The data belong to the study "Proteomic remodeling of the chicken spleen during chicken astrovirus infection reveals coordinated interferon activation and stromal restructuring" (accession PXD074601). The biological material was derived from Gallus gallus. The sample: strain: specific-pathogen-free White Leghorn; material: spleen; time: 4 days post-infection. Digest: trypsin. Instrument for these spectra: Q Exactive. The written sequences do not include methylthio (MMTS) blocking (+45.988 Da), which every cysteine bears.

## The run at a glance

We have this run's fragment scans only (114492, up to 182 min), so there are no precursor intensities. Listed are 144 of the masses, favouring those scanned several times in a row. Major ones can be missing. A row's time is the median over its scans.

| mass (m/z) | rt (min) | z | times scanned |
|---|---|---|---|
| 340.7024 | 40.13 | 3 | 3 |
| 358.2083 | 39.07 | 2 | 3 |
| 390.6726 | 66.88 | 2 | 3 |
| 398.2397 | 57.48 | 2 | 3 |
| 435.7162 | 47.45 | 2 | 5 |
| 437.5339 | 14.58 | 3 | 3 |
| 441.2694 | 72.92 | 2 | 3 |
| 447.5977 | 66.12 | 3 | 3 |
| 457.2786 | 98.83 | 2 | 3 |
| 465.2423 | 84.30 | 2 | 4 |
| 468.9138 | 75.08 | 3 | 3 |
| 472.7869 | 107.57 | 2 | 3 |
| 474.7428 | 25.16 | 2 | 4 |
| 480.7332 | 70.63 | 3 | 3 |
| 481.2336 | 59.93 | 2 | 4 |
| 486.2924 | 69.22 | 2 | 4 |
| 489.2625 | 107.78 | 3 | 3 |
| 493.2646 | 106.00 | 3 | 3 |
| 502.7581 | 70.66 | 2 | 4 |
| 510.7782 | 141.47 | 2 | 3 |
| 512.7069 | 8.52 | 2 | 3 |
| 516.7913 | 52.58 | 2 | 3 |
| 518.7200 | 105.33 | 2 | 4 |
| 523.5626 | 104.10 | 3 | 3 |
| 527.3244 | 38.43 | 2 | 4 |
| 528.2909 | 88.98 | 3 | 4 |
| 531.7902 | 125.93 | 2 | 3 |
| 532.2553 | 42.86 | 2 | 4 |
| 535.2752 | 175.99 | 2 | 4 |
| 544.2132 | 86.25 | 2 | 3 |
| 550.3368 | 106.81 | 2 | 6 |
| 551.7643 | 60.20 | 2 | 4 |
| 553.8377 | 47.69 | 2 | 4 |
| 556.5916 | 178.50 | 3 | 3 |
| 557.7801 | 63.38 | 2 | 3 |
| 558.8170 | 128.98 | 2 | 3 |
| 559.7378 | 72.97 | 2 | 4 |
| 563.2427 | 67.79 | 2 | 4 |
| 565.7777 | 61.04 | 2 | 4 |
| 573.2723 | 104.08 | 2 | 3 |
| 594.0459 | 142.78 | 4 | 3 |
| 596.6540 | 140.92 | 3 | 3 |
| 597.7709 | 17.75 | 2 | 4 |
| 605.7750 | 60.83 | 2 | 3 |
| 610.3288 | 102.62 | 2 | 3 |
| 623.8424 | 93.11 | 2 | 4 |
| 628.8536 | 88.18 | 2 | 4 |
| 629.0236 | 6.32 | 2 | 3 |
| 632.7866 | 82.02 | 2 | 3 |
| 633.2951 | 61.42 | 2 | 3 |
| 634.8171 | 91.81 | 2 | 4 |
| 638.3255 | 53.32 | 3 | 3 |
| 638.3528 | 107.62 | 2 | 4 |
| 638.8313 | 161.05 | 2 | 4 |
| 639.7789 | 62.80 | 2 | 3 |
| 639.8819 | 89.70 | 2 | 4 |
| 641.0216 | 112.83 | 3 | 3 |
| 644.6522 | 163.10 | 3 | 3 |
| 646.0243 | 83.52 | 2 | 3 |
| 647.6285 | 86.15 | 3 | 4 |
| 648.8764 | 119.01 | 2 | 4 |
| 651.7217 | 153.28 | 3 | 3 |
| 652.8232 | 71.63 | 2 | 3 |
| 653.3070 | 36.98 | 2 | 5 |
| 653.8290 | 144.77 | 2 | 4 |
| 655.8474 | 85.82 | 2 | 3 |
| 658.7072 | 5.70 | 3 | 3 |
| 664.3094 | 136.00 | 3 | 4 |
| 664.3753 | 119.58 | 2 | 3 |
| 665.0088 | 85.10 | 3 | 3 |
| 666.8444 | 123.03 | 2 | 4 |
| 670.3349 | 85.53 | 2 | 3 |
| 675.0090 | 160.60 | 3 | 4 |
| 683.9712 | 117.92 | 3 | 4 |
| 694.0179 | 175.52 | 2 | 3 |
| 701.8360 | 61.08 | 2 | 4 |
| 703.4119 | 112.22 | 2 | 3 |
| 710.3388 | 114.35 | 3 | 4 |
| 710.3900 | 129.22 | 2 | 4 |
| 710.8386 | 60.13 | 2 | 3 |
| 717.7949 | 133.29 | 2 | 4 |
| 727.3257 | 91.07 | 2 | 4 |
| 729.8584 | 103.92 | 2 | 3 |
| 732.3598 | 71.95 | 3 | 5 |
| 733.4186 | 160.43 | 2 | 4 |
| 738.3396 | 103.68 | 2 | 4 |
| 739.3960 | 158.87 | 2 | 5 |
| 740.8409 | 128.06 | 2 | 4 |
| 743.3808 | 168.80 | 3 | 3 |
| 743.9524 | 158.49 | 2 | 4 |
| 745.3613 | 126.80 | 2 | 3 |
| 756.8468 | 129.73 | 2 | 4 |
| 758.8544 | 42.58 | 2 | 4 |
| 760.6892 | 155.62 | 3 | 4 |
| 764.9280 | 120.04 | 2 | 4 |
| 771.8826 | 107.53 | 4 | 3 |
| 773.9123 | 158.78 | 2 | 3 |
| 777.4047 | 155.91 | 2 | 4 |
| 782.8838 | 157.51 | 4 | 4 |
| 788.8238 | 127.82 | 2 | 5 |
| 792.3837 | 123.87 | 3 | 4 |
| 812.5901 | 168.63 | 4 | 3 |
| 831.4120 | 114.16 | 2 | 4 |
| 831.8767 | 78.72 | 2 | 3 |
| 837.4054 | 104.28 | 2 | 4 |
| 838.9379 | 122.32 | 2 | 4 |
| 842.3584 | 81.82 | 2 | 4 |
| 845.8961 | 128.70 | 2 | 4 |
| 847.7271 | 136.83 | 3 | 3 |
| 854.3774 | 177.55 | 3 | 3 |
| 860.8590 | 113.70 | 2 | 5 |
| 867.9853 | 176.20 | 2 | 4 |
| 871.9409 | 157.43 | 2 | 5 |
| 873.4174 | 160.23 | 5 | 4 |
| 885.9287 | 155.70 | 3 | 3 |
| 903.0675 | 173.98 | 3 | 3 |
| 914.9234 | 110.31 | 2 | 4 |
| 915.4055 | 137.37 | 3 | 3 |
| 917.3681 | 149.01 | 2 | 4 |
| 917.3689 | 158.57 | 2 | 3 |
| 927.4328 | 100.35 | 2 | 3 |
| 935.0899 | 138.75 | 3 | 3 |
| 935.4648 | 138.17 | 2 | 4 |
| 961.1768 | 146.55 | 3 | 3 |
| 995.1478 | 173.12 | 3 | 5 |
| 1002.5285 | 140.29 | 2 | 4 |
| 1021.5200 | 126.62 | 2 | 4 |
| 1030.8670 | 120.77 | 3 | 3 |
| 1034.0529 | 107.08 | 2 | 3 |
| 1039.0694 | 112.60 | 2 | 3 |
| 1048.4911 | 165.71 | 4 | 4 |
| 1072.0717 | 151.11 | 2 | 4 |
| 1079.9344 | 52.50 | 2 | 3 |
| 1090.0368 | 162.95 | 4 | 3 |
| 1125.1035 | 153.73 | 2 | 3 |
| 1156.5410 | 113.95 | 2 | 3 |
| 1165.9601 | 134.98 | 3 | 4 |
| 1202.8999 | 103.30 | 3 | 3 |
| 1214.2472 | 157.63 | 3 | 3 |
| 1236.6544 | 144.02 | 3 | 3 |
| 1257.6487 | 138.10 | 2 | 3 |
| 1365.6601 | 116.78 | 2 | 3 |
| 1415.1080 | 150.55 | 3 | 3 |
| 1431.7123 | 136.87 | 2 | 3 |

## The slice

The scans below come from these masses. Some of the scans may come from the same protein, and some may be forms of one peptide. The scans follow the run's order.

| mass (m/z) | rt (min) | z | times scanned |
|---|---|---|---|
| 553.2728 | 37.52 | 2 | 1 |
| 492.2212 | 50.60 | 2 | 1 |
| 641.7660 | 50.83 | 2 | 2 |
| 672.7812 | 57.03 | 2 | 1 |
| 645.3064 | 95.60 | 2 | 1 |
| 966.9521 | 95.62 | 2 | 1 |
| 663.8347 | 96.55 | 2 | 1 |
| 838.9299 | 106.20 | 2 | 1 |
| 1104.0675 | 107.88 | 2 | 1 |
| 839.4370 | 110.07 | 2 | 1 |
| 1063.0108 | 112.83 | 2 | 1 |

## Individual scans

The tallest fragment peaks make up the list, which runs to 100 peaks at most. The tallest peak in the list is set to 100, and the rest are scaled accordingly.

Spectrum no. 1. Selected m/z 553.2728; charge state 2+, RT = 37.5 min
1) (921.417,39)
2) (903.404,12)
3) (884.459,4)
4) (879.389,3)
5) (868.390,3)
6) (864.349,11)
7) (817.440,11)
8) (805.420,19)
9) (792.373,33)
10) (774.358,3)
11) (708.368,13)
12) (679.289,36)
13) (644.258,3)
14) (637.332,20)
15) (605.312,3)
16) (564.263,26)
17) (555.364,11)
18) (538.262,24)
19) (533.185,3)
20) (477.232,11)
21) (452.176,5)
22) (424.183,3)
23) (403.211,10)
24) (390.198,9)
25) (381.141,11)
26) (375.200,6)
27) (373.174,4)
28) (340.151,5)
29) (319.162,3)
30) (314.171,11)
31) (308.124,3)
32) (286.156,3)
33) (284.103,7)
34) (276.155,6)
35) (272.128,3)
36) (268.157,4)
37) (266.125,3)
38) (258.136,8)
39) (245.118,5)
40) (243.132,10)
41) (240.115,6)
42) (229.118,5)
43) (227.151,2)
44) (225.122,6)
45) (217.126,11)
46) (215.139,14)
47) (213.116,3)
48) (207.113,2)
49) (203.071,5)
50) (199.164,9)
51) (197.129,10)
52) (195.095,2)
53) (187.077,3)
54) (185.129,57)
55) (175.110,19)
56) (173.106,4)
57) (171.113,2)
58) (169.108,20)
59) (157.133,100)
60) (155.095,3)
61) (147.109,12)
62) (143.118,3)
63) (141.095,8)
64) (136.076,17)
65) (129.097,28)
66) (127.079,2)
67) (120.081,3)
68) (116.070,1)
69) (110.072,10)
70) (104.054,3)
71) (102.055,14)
Peptide: ALELDSSNEK (firm)
From: peptidylprolyl isomerase (FKBP4, A0A3Q2U9P1)
Fragment matches: a2 (157.133) | b2 (185.129) | y8 (921.417) | y6 (679.289) | y7 (792.373) | y5 (564.263) | imm(E) (102.055) | int. LE-CO (215.139) | y8-H2O (903.404) | b3 (314.171) | y4 (477.232) | int. LE (243.132) | y3 (390.198) | int. LE-H2O (225.122) | y2 (276.155) | y6 2+ (340.151) | int. LD (229.118) | y3-NH3 (373.174) | y7-H2O (774.358)

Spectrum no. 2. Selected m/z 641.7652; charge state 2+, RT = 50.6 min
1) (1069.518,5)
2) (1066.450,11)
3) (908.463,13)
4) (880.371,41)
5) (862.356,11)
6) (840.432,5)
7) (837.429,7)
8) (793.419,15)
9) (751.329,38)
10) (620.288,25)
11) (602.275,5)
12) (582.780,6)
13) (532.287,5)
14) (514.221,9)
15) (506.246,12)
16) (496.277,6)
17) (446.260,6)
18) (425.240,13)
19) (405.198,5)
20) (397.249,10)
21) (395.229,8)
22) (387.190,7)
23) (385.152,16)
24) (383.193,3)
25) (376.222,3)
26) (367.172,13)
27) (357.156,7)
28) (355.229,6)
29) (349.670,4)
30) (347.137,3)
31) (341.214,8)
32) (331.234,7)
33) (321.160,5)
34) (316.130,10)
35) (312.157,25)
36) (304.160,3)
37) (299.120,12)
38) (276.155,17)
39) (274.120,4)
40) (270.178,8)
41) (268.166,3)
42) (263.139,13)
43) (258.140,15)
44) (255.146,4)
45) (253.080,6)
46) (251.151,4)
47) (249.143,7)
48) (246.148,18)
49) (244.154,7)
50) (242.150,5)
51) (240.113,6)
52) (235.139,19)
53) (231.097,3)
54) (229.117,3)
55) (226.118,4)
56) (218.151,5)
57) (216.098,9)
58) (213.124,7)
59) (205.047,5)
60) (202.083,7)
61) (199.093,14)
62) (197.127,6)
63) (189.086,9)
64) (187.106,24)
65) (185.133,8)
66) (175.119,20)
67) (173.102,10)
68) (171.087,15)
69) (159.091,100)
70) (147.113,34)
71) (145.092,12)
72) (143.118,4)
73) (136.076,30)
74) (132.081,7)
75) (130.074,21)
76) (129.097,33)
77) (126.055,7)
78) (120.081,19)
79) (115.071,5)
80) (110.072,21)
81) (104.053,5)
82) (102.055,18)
Peptide: ESWEMNTEEK (firm)
From: peptidylprolyl isomerase (FKBP4, A0A3Q2U9P1)
Fragment matches: imm(W) (159.091) | y7 (880.371) | y6 (751.329) | y1 (147.113) | y5 (620.288) | a1 (102.055) | y2 (276.155) | b3-H2O (385.152) | y4 (506.246) | y8 (1066.450) | y7-H2O (862.356) | a2 (189.086) | y3-H2O (387.190) | y5-H2O (602.275) | y3 (405.198) | imm(M) (104.053) | int. MNT (347.137)

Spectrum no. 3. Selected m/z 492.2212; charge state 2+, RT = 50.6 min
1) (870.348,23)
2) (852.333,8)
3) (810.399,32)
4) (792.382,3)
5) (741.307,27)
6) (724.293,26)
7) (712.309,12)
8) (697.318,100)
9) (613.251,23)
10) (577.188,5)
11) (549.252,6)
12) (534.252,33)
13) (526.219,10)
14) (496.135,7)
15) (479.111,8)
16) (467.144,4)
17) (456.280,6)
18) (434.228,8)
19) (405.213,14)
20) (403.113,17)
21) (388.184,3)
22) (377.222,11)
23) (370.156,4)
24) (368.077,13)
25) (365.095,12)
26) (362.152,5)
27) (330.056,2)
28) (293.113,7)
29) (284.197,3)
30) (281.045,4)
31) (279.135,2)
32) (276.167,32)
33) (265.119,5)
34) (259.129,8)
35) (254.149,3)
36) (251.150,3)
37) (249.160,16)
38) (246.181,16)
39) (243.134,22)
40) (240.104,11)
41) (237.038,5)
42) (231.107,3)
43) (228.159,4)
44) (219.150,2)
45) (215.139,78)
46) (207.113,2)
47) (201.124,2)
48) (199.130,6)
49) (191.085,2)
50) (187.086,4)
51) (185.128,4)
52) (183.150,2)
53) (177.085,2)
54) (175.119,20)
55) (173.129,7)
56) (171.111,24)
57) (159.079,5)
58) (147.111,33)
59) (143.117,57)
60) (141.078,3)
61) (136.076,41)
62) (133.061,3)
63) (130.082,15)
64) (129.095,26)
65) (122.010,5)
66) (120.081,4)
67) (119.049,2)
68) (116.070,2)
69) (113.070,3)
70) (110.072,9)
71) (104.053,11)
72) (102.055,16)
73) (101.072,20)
Peptide: LEQSCMVK (firm)
From: peptidylprolyl isomerase (FKBP4, A0A3Q2U9P1)
Fragment matches: a2 (215.139) | y1 (147.111) | y6 (741.307) | y5 (613.251) | y7 (870.348) | b2 (243.134) | imm(Q) (101.072) | y2 (246.181) | imm(E) (102.055) | int. SCM (368.077) | int. QSC (365.095) | y3 (377.222) | imm(M) (104.053) | y4 (526.219) | y7-H2O (852.333) | int. QSCM (496.135) | y6-H2O 2+ (362.152) | int. SCMV (467.144)

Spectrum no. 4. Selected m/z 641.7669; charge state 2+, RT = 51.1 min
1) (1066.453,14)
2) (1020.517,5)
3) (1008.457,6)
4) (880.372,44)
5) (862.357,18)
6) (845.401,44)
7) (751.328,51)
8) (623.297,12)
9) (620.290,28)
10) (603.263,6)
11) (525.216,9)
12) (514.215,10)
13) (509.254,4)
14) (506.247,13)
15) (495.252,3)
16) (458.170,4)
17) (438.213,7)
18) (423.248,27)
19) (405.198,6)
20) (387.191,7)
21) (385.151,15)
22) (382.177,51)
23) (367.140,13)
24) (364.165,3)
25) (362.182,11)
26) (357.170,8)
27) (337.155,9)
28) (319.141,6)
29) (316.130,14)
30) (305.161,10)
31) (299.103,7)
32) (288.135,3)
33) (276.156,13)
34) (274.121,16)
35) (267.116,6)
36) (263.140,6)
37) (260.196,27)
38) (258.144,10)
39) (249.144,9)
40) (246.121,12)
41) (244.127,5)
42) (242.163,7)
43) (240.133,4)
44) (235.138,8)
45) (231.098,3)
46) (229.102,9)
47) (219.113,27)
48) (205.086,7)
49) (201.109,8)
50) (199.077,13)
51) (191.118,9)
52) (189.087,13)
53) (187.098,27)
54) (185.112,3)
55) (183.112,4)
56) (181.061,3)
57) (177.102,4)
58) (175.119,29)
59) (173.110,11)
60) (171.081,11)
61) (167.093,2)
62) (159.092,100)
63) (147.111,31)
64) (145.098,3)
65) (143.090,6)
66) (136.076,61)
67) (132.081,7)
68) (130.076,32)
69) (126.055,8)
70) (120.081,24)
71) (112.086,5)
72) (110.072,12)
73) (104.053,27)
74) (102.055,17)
The same precursor as scan 2. Shared peaks include that scan's y1, y2, y3, y4, y5, y6, y7 and y8.
Peptide: ESWEMNTEEK (firm)
From: peptidylprolyl isomerase (FKBP4, A0A3Q2U9P1)
Fragment matches: imm(W) (159.092) | y6 (751.328) | y7 (880.372) | y1 (147.111) | y5 (620.290) | imm(M) (104.053) | y7-H2O (862.357) | a1 (102.055) | b3-H2O (385.151) | y8 (1066.453) | y4 (506.247) | a2 (189.087) | y2 (276.156) | y2-H2O (258.144) | y8-NH3 2+ (525.216) | y3-H2O (387.191) | y5-NH3 (603.263) | y3 (405.198)

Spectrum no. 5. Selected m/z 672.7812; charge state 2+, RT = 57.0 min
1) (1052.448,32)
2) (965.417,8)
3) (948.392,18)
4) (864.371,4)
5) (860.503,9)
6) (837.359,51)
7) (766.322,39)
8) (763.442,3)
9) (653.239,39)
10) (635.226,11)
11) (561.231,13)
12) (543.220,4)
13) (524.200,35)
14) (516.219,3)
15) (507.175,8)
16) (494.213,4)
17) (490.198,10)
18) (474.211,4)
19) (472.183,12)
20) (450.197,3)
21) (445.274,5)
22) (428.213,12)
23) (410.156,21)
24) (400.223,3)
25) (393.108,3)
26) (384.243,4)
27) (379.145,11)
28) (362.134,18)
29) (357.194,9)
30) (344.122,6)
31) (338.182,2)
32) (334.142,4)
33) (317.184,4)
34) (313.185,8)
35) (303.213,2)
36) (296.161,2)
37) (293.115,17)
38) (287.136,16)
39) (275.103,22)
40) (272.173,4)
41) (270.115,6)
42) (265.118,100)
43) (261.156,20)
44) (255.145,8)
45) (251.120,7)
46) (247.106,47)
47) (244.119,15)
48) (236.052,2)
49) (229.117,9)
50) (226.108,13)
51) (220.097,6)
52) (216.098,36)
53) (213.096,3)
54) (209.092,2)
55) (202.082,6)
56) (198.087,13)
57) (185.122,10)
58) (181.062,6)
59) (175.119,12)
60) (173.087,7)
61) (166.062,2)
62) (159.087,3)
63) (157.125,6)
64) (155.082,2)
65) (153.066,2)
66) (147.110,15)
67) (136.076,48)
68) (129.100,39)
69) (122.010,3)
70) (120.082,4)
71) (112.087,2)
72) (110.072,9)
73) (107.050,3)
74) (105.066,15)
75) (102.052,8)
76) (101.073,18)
Peptide: EYSQALENCNK (firm)
From: peptidylprolyl isomerase (FKBP4, A0A3Q2U9P1)
Fragment matches: a2 (265.118) | y7 (837.359) | imm(Y) (136.076) | y6 (766.322) | y5 (653.239) | int. SQ (216.098) | y4 (524.200) | y9 (1052.448) | b2-H2O (275.103) | y3 (410.156) | y2 (261.156) | imm(Q) (101.073) | b3-H2O (362.134) | y8-NH3 (948.392) | b2 (293.115) | int. SQA (287.136) | y1 (147.110) | int. SQ-H2O (198.087) | b5-H2O (561.231) | int. ALEN (428.213) | y5-H2O (635.226) | b4-H2O (490.198) | y8 (965.417) | y4-NH3 (507.175) | int. QAL (313.185) | y8-H2O 2+ (474.211) | int. SQAL (400.223) | int. YSQA (450.197)

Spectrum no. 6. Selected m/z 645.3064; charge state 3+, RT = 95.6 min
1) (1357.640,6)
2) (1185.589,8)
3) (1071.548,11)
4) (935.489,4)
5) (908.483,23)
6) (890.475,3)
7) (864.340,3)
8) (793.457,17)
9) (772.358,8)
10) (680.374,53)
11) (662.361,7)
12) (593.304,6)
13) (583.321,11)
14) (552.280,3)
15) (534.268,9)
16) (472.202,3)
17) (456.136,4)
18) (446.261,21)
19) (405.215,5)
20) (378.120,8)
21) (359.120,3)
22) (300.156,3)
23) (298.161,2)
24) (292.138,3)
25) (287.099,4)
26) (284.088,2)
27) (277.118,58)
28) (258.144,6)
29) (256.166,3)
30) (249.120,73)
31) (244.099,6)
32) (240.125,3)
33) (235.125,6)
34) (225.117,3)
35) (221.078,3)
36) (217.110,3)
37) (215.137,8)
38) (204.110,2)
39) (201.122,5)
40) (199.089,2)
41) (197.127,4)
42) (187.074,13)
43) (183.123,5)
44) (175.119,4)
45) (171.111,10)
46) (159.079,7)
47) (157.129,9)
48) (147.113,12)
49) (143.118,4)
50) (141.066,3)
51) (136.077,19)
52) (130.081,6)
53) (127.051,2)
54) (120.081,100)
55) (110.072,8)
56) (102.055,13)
Peptide: FEIGEGDNYDLPHGLEK picked at isotope +1 (firm)
From: peptidylprolyl isomerase (FKBP4, A0A3Q2U9P1)
Fragment matches: imm(F) (120.081) | a2 (249.120) | b2 (277.118) | y6 (680.374) | y8 (908.483) | y4 (446.261) | imm(Y) (136.077) | y7 (793.457) | imm(E) (102.055) | y1 (147.113) | y9 (1071.548) | y5 (583.321) | int. IG (171.111) | int. PHGLE (534.268) | imm(H) (110.072) | y10 (1185.589) | y14 2+ (772.358) | y6-H2O (662.361) | y12 (1357.640) | y10 2+ (593.304) | y2-H2O (258.144) | int. GDN (287.099) | int. IG-CO (143.118) | int. GEGD (359.120) | int. EIG (300.156) | y8-H2O (890.475) | int. PHG (292.138)

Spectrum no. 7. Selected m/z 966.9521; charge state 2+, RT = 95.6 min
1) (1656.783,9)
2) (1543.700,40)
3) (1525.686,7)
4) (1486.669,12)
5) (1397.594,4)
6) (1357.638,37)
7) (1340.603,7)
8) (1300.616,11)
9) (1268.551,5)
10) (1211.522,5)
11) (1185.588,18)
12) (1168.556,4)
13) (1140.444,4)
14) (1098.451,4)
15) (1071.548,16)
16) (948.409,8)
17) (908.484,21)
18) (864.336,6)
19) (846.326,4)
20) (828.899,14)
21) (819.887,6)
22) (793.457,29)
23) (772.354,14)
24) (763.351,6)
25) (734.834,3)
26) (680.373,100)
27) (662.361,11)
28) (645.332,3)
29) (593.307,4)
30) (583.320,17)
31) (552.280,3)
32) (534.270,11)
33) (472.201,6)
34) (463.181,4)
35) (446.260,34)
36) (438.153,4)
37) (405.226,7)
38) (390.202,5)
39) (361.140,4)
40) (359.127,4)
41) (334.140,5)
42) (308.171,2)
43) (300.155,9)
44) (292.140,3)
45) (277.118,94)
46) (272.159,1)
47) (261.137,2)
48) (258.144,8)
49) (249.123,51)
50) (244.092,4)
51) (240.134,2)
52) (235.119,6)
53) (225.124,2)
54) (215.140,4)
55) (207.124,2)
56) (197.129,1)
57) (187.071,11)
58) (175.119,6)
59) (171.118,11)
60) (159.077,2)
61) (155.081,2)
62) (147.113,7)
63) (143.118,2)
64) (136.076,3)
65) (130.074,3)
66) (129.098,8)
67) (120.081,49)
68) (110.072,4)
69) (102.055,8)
Peptide: FEIGEGDNYDLPHGLEK (firm)
From: peptidylprolyl isomerase (FKBP4, A0A3Q2U9P1)
Fragment matches: y6 (680.373) | b2 (277.118) | a2 (249.123) | imm(F) (120.081) | y14 (1543.700) | y12 (1357.638) | y4 (446.260) | y7 (793.457) | y8 (908.484) | y10 (1185.588) | y5 (583.320) | y9 (1071.548) | y14 2+ (772.354) | y15 2+ (828.899) | y13 (1486.669) | int. GE (187.071) | y6-H2O (662.361) | int. PHGLE (534.270) | y11 (1300.616) | int. EIG (300.155) | y15 (1656.783) | imm(E) (102.055) | y2-H2O (258.144) | y1 (147.113) | int. LPHG (405.226) | y14-H2O (1525.686) | y12-NH3 (1340.603) | y14-H2O 2+ (763.351) | int. PH (235.119) | y15-H2O 2+ (819.887) | b3 (390.202) | int. GEG (244.092) | y10-NH3 (1168.556) | b10 (1140.444) | imm(H) (110.072) | imm(Y) (136.076) | int. PHG (292.140) | y13-H2O 2+ (734.834) | int. GE-CO (159.077) | int. HGL (308.171) | int. PH-CO (207.124)

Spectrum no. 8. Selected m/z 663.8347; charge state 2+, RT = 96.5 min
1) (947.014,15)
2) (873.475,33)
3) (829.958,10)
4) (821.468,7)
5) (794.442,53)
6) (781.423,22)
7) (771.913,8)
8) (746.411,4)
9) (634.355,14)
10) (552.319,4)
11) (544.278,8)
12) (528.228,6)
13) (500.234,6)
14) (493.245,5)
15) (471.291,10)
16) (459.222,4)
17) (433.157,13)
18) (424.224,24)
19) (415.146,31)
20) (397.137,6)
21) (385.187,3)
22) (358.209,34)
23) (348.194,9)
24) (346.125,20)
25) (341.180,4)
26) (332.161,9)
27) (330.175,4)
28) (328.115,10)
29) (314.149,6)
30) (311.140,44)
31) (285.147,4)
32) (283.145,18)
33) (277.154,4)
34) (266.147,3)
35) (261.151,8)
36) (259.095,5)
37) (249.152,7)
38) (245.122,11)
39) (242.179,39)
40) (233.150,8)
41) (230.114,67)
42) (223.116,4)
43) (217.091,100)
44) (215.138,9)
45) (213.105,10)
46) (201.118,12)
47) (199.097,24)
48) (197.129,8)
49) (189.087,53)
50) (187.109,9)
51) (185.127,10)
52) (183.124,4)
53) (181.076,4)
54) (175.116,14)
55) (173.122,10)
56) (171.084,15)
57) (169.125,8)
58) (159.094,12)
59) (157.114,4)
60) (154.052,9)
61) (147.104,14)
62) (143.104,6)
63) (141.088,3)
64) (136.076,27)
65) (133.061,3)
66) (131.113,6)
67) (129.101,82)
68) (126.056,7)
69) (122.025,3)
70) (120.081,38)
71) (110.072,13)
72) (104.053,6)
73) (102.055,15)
Peptide: SEESIFYLKPN (firm)
From: peptidylprolyl isomerase (FKBP4, A0A3Q2U9P1)
Fragment matches: y2 (230.114) | a2 (189.087) | imm(F) (120.081) | y3 (358.209) | b4-H2O (415.146) | imm(Y) (136.076) | int. IFY (424.224) | y6 (781.423) | b3 (346.125) | imm(E) (102.055) | y5 (634.355) | b4 (433.157) | y4 (471.291) | b3-H2O (328.115) | int. SIF (348.194) | b5-H2O (528.228) | y3-NH3 (341.180) | int. FYLK (552.319) | y1 (133.061)

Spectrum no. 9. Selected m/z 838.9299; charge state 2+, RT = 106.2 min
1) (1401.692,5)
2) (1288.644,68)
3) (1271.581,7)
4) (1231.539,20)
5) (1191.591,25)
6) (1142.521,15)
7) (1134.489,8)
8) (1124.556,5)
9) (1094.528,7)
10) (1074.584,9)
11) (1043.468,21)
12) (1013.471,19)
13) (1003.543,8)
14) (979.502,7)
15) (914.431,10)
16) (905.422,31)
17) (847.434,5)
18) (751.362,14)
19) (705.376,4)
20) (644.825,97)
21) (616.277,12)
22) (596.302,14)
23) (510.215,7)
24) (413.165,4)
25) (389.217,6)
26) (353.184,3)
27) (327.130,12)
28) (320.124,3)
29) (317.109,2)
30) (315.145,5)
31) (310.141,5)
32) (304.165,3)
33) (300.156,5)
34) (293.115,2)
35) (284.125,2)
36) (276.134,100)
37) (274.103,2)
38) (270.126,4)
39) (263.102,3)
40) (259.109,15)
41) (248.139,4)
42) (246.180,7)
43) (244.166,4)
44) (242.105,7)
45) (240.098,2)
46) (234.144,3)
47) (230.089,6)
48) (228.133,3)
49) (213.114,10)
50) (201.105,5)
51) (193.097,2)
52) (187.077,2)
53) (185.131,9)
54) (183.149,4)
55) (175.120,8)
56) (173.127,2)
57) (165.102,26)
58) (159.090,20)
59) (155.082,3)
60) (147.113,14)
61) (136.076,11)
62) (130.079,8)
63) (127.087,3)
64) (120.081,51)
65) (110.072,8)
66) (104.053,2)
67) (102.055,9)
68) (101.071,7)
Peptide: FQIPPDAELQYEVK (firm)
From: peptidylprolyl isomerase (FKBP4, A0A3Q2U9P1)
Fragment matches: b2 (276.134) | y11 2+ (644.825) | y11 (1288.644) | imm(F) (120.081) | y10 (1191.591) | b2-NH3 (259.109) | y10 2+ (596.302) | y1 (147.113) | imm(Y) (136.076) | imm(E) (102.055) | y8 (979.502) | y2 (246.180) | y9 (1094.528) | imm(Q) (101.071) | b3 (389.217) | int. PPD (310.141) | a2 (248.139) | int. PDAE (413.165) | int. YE (293.115) | int. PDA (284.125)

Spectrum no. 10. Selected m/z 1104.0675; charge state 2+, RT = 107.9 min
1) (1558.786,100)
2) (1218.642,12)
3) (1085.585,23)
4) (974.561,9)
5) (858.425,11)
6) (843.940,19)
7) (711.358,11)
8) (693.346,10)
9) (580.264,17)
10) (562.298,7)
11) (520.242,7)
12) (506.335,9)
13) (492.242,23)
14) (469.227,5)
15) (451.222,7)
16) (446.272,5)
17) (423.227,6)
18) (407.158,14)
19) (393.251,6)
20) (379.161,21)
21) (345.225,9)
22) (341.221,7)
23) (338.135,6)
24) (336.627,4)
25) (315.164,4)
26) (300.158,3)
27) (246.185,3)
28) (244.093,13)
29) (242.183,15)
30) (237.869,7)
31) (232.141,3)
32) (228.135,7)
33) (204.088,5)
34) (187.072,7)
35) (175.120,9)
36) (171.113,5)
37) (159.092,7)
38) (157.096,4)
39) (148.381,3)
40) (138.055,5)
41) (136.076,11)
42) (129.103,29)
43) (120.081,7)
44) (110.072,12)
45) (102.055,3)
Peptide: GEGYLKPNEGALVEIQFEGR picked at isotope +1 (good)
From: peptidylprolyl isomerase (FKBP4, A0A3Q2U9P1)
Fragment matches: y14 (1558.786) | a5 (492.242) | a4 (379.161) | y15 2+ (843.940) | b4 (407.158) | b3 (244.093) | y11 (1218.642) | imm(Y) (136.076) | y1 (175.120) | imm(F) (120.081) | int. GALV (341.221) | b2 (187.072) | b5 (520.242) | y2 (232.141) | imm(E) (102.055)

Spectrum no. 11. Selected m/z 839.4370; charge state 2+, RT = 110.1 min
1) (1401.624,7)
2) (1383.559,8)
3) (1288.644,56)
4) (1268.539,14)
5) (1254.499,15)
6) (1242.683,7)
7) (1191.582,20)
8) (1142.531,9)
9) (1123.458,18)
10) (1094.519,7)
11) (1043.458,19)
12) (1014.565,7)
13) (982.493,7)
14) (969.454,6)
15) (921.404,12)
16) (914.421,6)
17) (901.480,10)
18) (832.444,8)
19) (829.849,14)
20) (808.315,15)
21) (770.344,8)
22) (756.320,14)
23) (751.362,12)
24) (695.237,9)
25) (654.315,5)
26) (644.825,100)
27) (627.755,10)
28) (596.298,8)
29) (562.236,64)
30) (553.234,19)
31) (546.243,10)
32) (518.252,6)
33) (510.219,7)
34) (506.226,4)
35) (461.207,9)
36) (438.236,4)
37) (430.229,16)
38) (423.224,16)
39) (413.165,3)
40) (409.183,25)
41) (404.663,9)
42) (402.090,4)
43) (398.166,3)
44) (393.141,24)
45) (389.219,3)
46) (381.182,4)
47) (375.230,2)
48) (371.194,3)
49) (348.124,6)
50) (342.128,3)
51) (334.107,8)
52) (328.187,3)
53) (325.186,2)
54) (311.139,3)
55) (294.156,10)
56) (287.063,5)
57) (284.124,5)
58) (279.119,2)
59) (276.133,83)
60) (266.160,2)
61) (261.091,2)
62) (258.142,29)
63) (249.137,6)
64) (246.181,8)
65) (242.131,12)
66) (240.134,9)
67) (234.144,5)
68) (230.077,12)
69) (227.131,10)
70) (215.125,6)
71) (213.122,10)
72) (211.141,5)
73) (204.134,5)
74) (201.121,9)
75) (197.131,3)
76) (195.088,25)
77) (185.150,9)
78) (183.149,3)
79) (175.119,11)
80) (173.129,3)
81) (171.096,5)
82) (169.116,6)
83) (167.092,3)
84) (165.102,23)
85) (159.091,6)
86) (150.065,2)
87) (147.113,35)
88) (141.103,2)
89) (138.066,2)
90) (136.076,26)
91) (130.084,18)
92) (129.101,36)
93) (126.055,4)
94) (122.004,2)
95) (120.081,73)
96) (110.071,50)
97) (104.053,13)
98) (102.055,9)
Peptide: FQIPPDAELQYEVK picked at isotope +1 (good)
From: peptidylprolyl isomerase (FKBP4, A0A3Q2U9P1)
Fragment matches: y11 2+ (644.825) | b2 (276.133) | imm(F) (120.081) | y11 (1288.644) | y1-H2O (129.101) | y1 (147.113) | imm(Y) (136.076) | y10 (1191.582) | y1-NH3 (130.084) | int. IPPD (423.224) | imm(E) (102.055) | y2 (246.181) | y10 2+ (596.298) | int. PPDAE (510.219) | int. PDA (284.124) | b3 (389.219) | int. PDAE (413.165) | int. ELQ (371.194)

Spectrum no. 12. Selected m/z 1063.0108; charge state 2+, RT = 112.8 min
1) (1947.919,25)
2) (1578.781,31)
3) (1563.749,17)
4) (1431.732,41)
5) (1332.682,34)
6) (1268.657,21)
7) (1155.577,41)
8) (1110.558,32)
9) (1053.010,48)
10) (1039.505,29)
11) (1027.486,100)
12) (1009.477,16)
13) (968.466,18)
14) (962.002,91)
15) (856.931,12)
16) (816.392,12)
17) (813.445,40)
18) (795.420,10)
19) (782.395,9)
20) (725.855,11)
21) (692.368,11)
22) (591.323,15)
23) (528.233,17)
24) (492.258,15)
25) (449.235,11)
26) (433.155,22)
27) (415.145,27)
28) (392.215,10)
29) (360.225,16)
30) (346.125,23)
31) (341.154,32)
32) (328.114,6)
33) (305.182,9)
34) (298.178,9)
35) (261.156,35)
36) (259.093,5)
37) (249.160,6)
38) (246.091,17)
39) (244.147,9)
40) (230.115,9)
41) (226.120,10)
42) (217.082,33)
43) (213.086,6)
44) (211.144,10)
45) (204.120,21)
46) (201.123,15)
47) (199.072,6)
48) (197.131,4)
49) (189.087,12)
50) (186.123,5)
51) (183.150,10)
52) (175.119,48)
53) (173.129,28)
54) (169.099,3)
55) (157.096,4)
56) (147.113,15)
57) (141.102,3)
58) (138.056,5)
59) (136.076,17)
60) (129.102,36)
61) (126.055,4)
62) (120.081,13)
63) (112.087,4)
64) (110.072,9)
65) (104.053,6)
Peptide: SEESIFYLKPNYGFGSTGK picked at isotope +1 (good)
From: peptidylprolyl isomerase (FKBP4, A0A3Q2U9P1)
Fragment matches: y10 (1027.486) | y13 (1431.732) | y11 (1155.577) | y1-H2O (129.102) | b2 (217.082) | y14 (1578.781) | b4-H2O (415.145) | b3 (346.125) | b4 (433.155) | y12 (1268.657) | imm(Y) (136.076) | b5-H2O (528.233) | y10-H2O (1009.477) | y1 (147.113) | imm(F) (120.081) | y8 (816.392) | a2 (189.087) | y5 (449.235) | y4 (392.215) | y3 (305.182) | b3-H2O (328.114) | b2-H2O (199.072) | y2-H2O (186.123)

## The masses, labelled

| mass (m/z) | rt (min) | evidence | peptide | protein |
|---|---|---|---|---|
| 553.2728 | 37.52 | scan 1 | ALELDSSNEK | FKBP4 |
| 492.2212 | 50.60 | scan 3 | LEQSCMVK | FKBP4 |
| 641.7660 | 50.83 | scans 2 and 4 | ESWEMNTEEK | FKBP4 |
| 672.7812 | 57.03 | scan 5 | EYSQALENCNK | FKBP4 |
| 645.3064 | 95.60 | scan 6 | FEIGEGDNYDLPHGLEK picked at isotope +1 | FKBP4 |
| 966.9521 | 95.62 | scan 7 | FEIGEGDNYDLPHGLEK | FKBP4 |
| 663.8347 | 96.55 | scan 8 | SEESIFYLKPN | FKBP4 |
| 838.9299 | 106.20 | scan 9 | FQIPPDAELQYEVK | FKBP4 |
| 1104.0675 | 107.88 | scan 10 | GEGYLKPNEGALVEIQFEGR picked at isotope +1 | FKBP4 |
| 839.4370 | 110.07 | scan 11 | FQIPPDAELQYEVK picked at isotope +1 | FKBP4 |
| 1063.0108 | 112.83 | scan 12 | SEESIFYLKPNYGFGSTGK picked at isotope +1 | FKBP4 |

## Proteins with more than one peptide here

- Scans 1, 2, 3, 4, 5, 6, 7, 8, 9, 10, 11 and 12: 9 peptides of peptidylprolyl isomerase (FKBP4, A0A3Q2U9P1). These scans cover residues 151-170, 183-199, 207-225, 228-241, 250-267 and 327-347 of its 464 residues.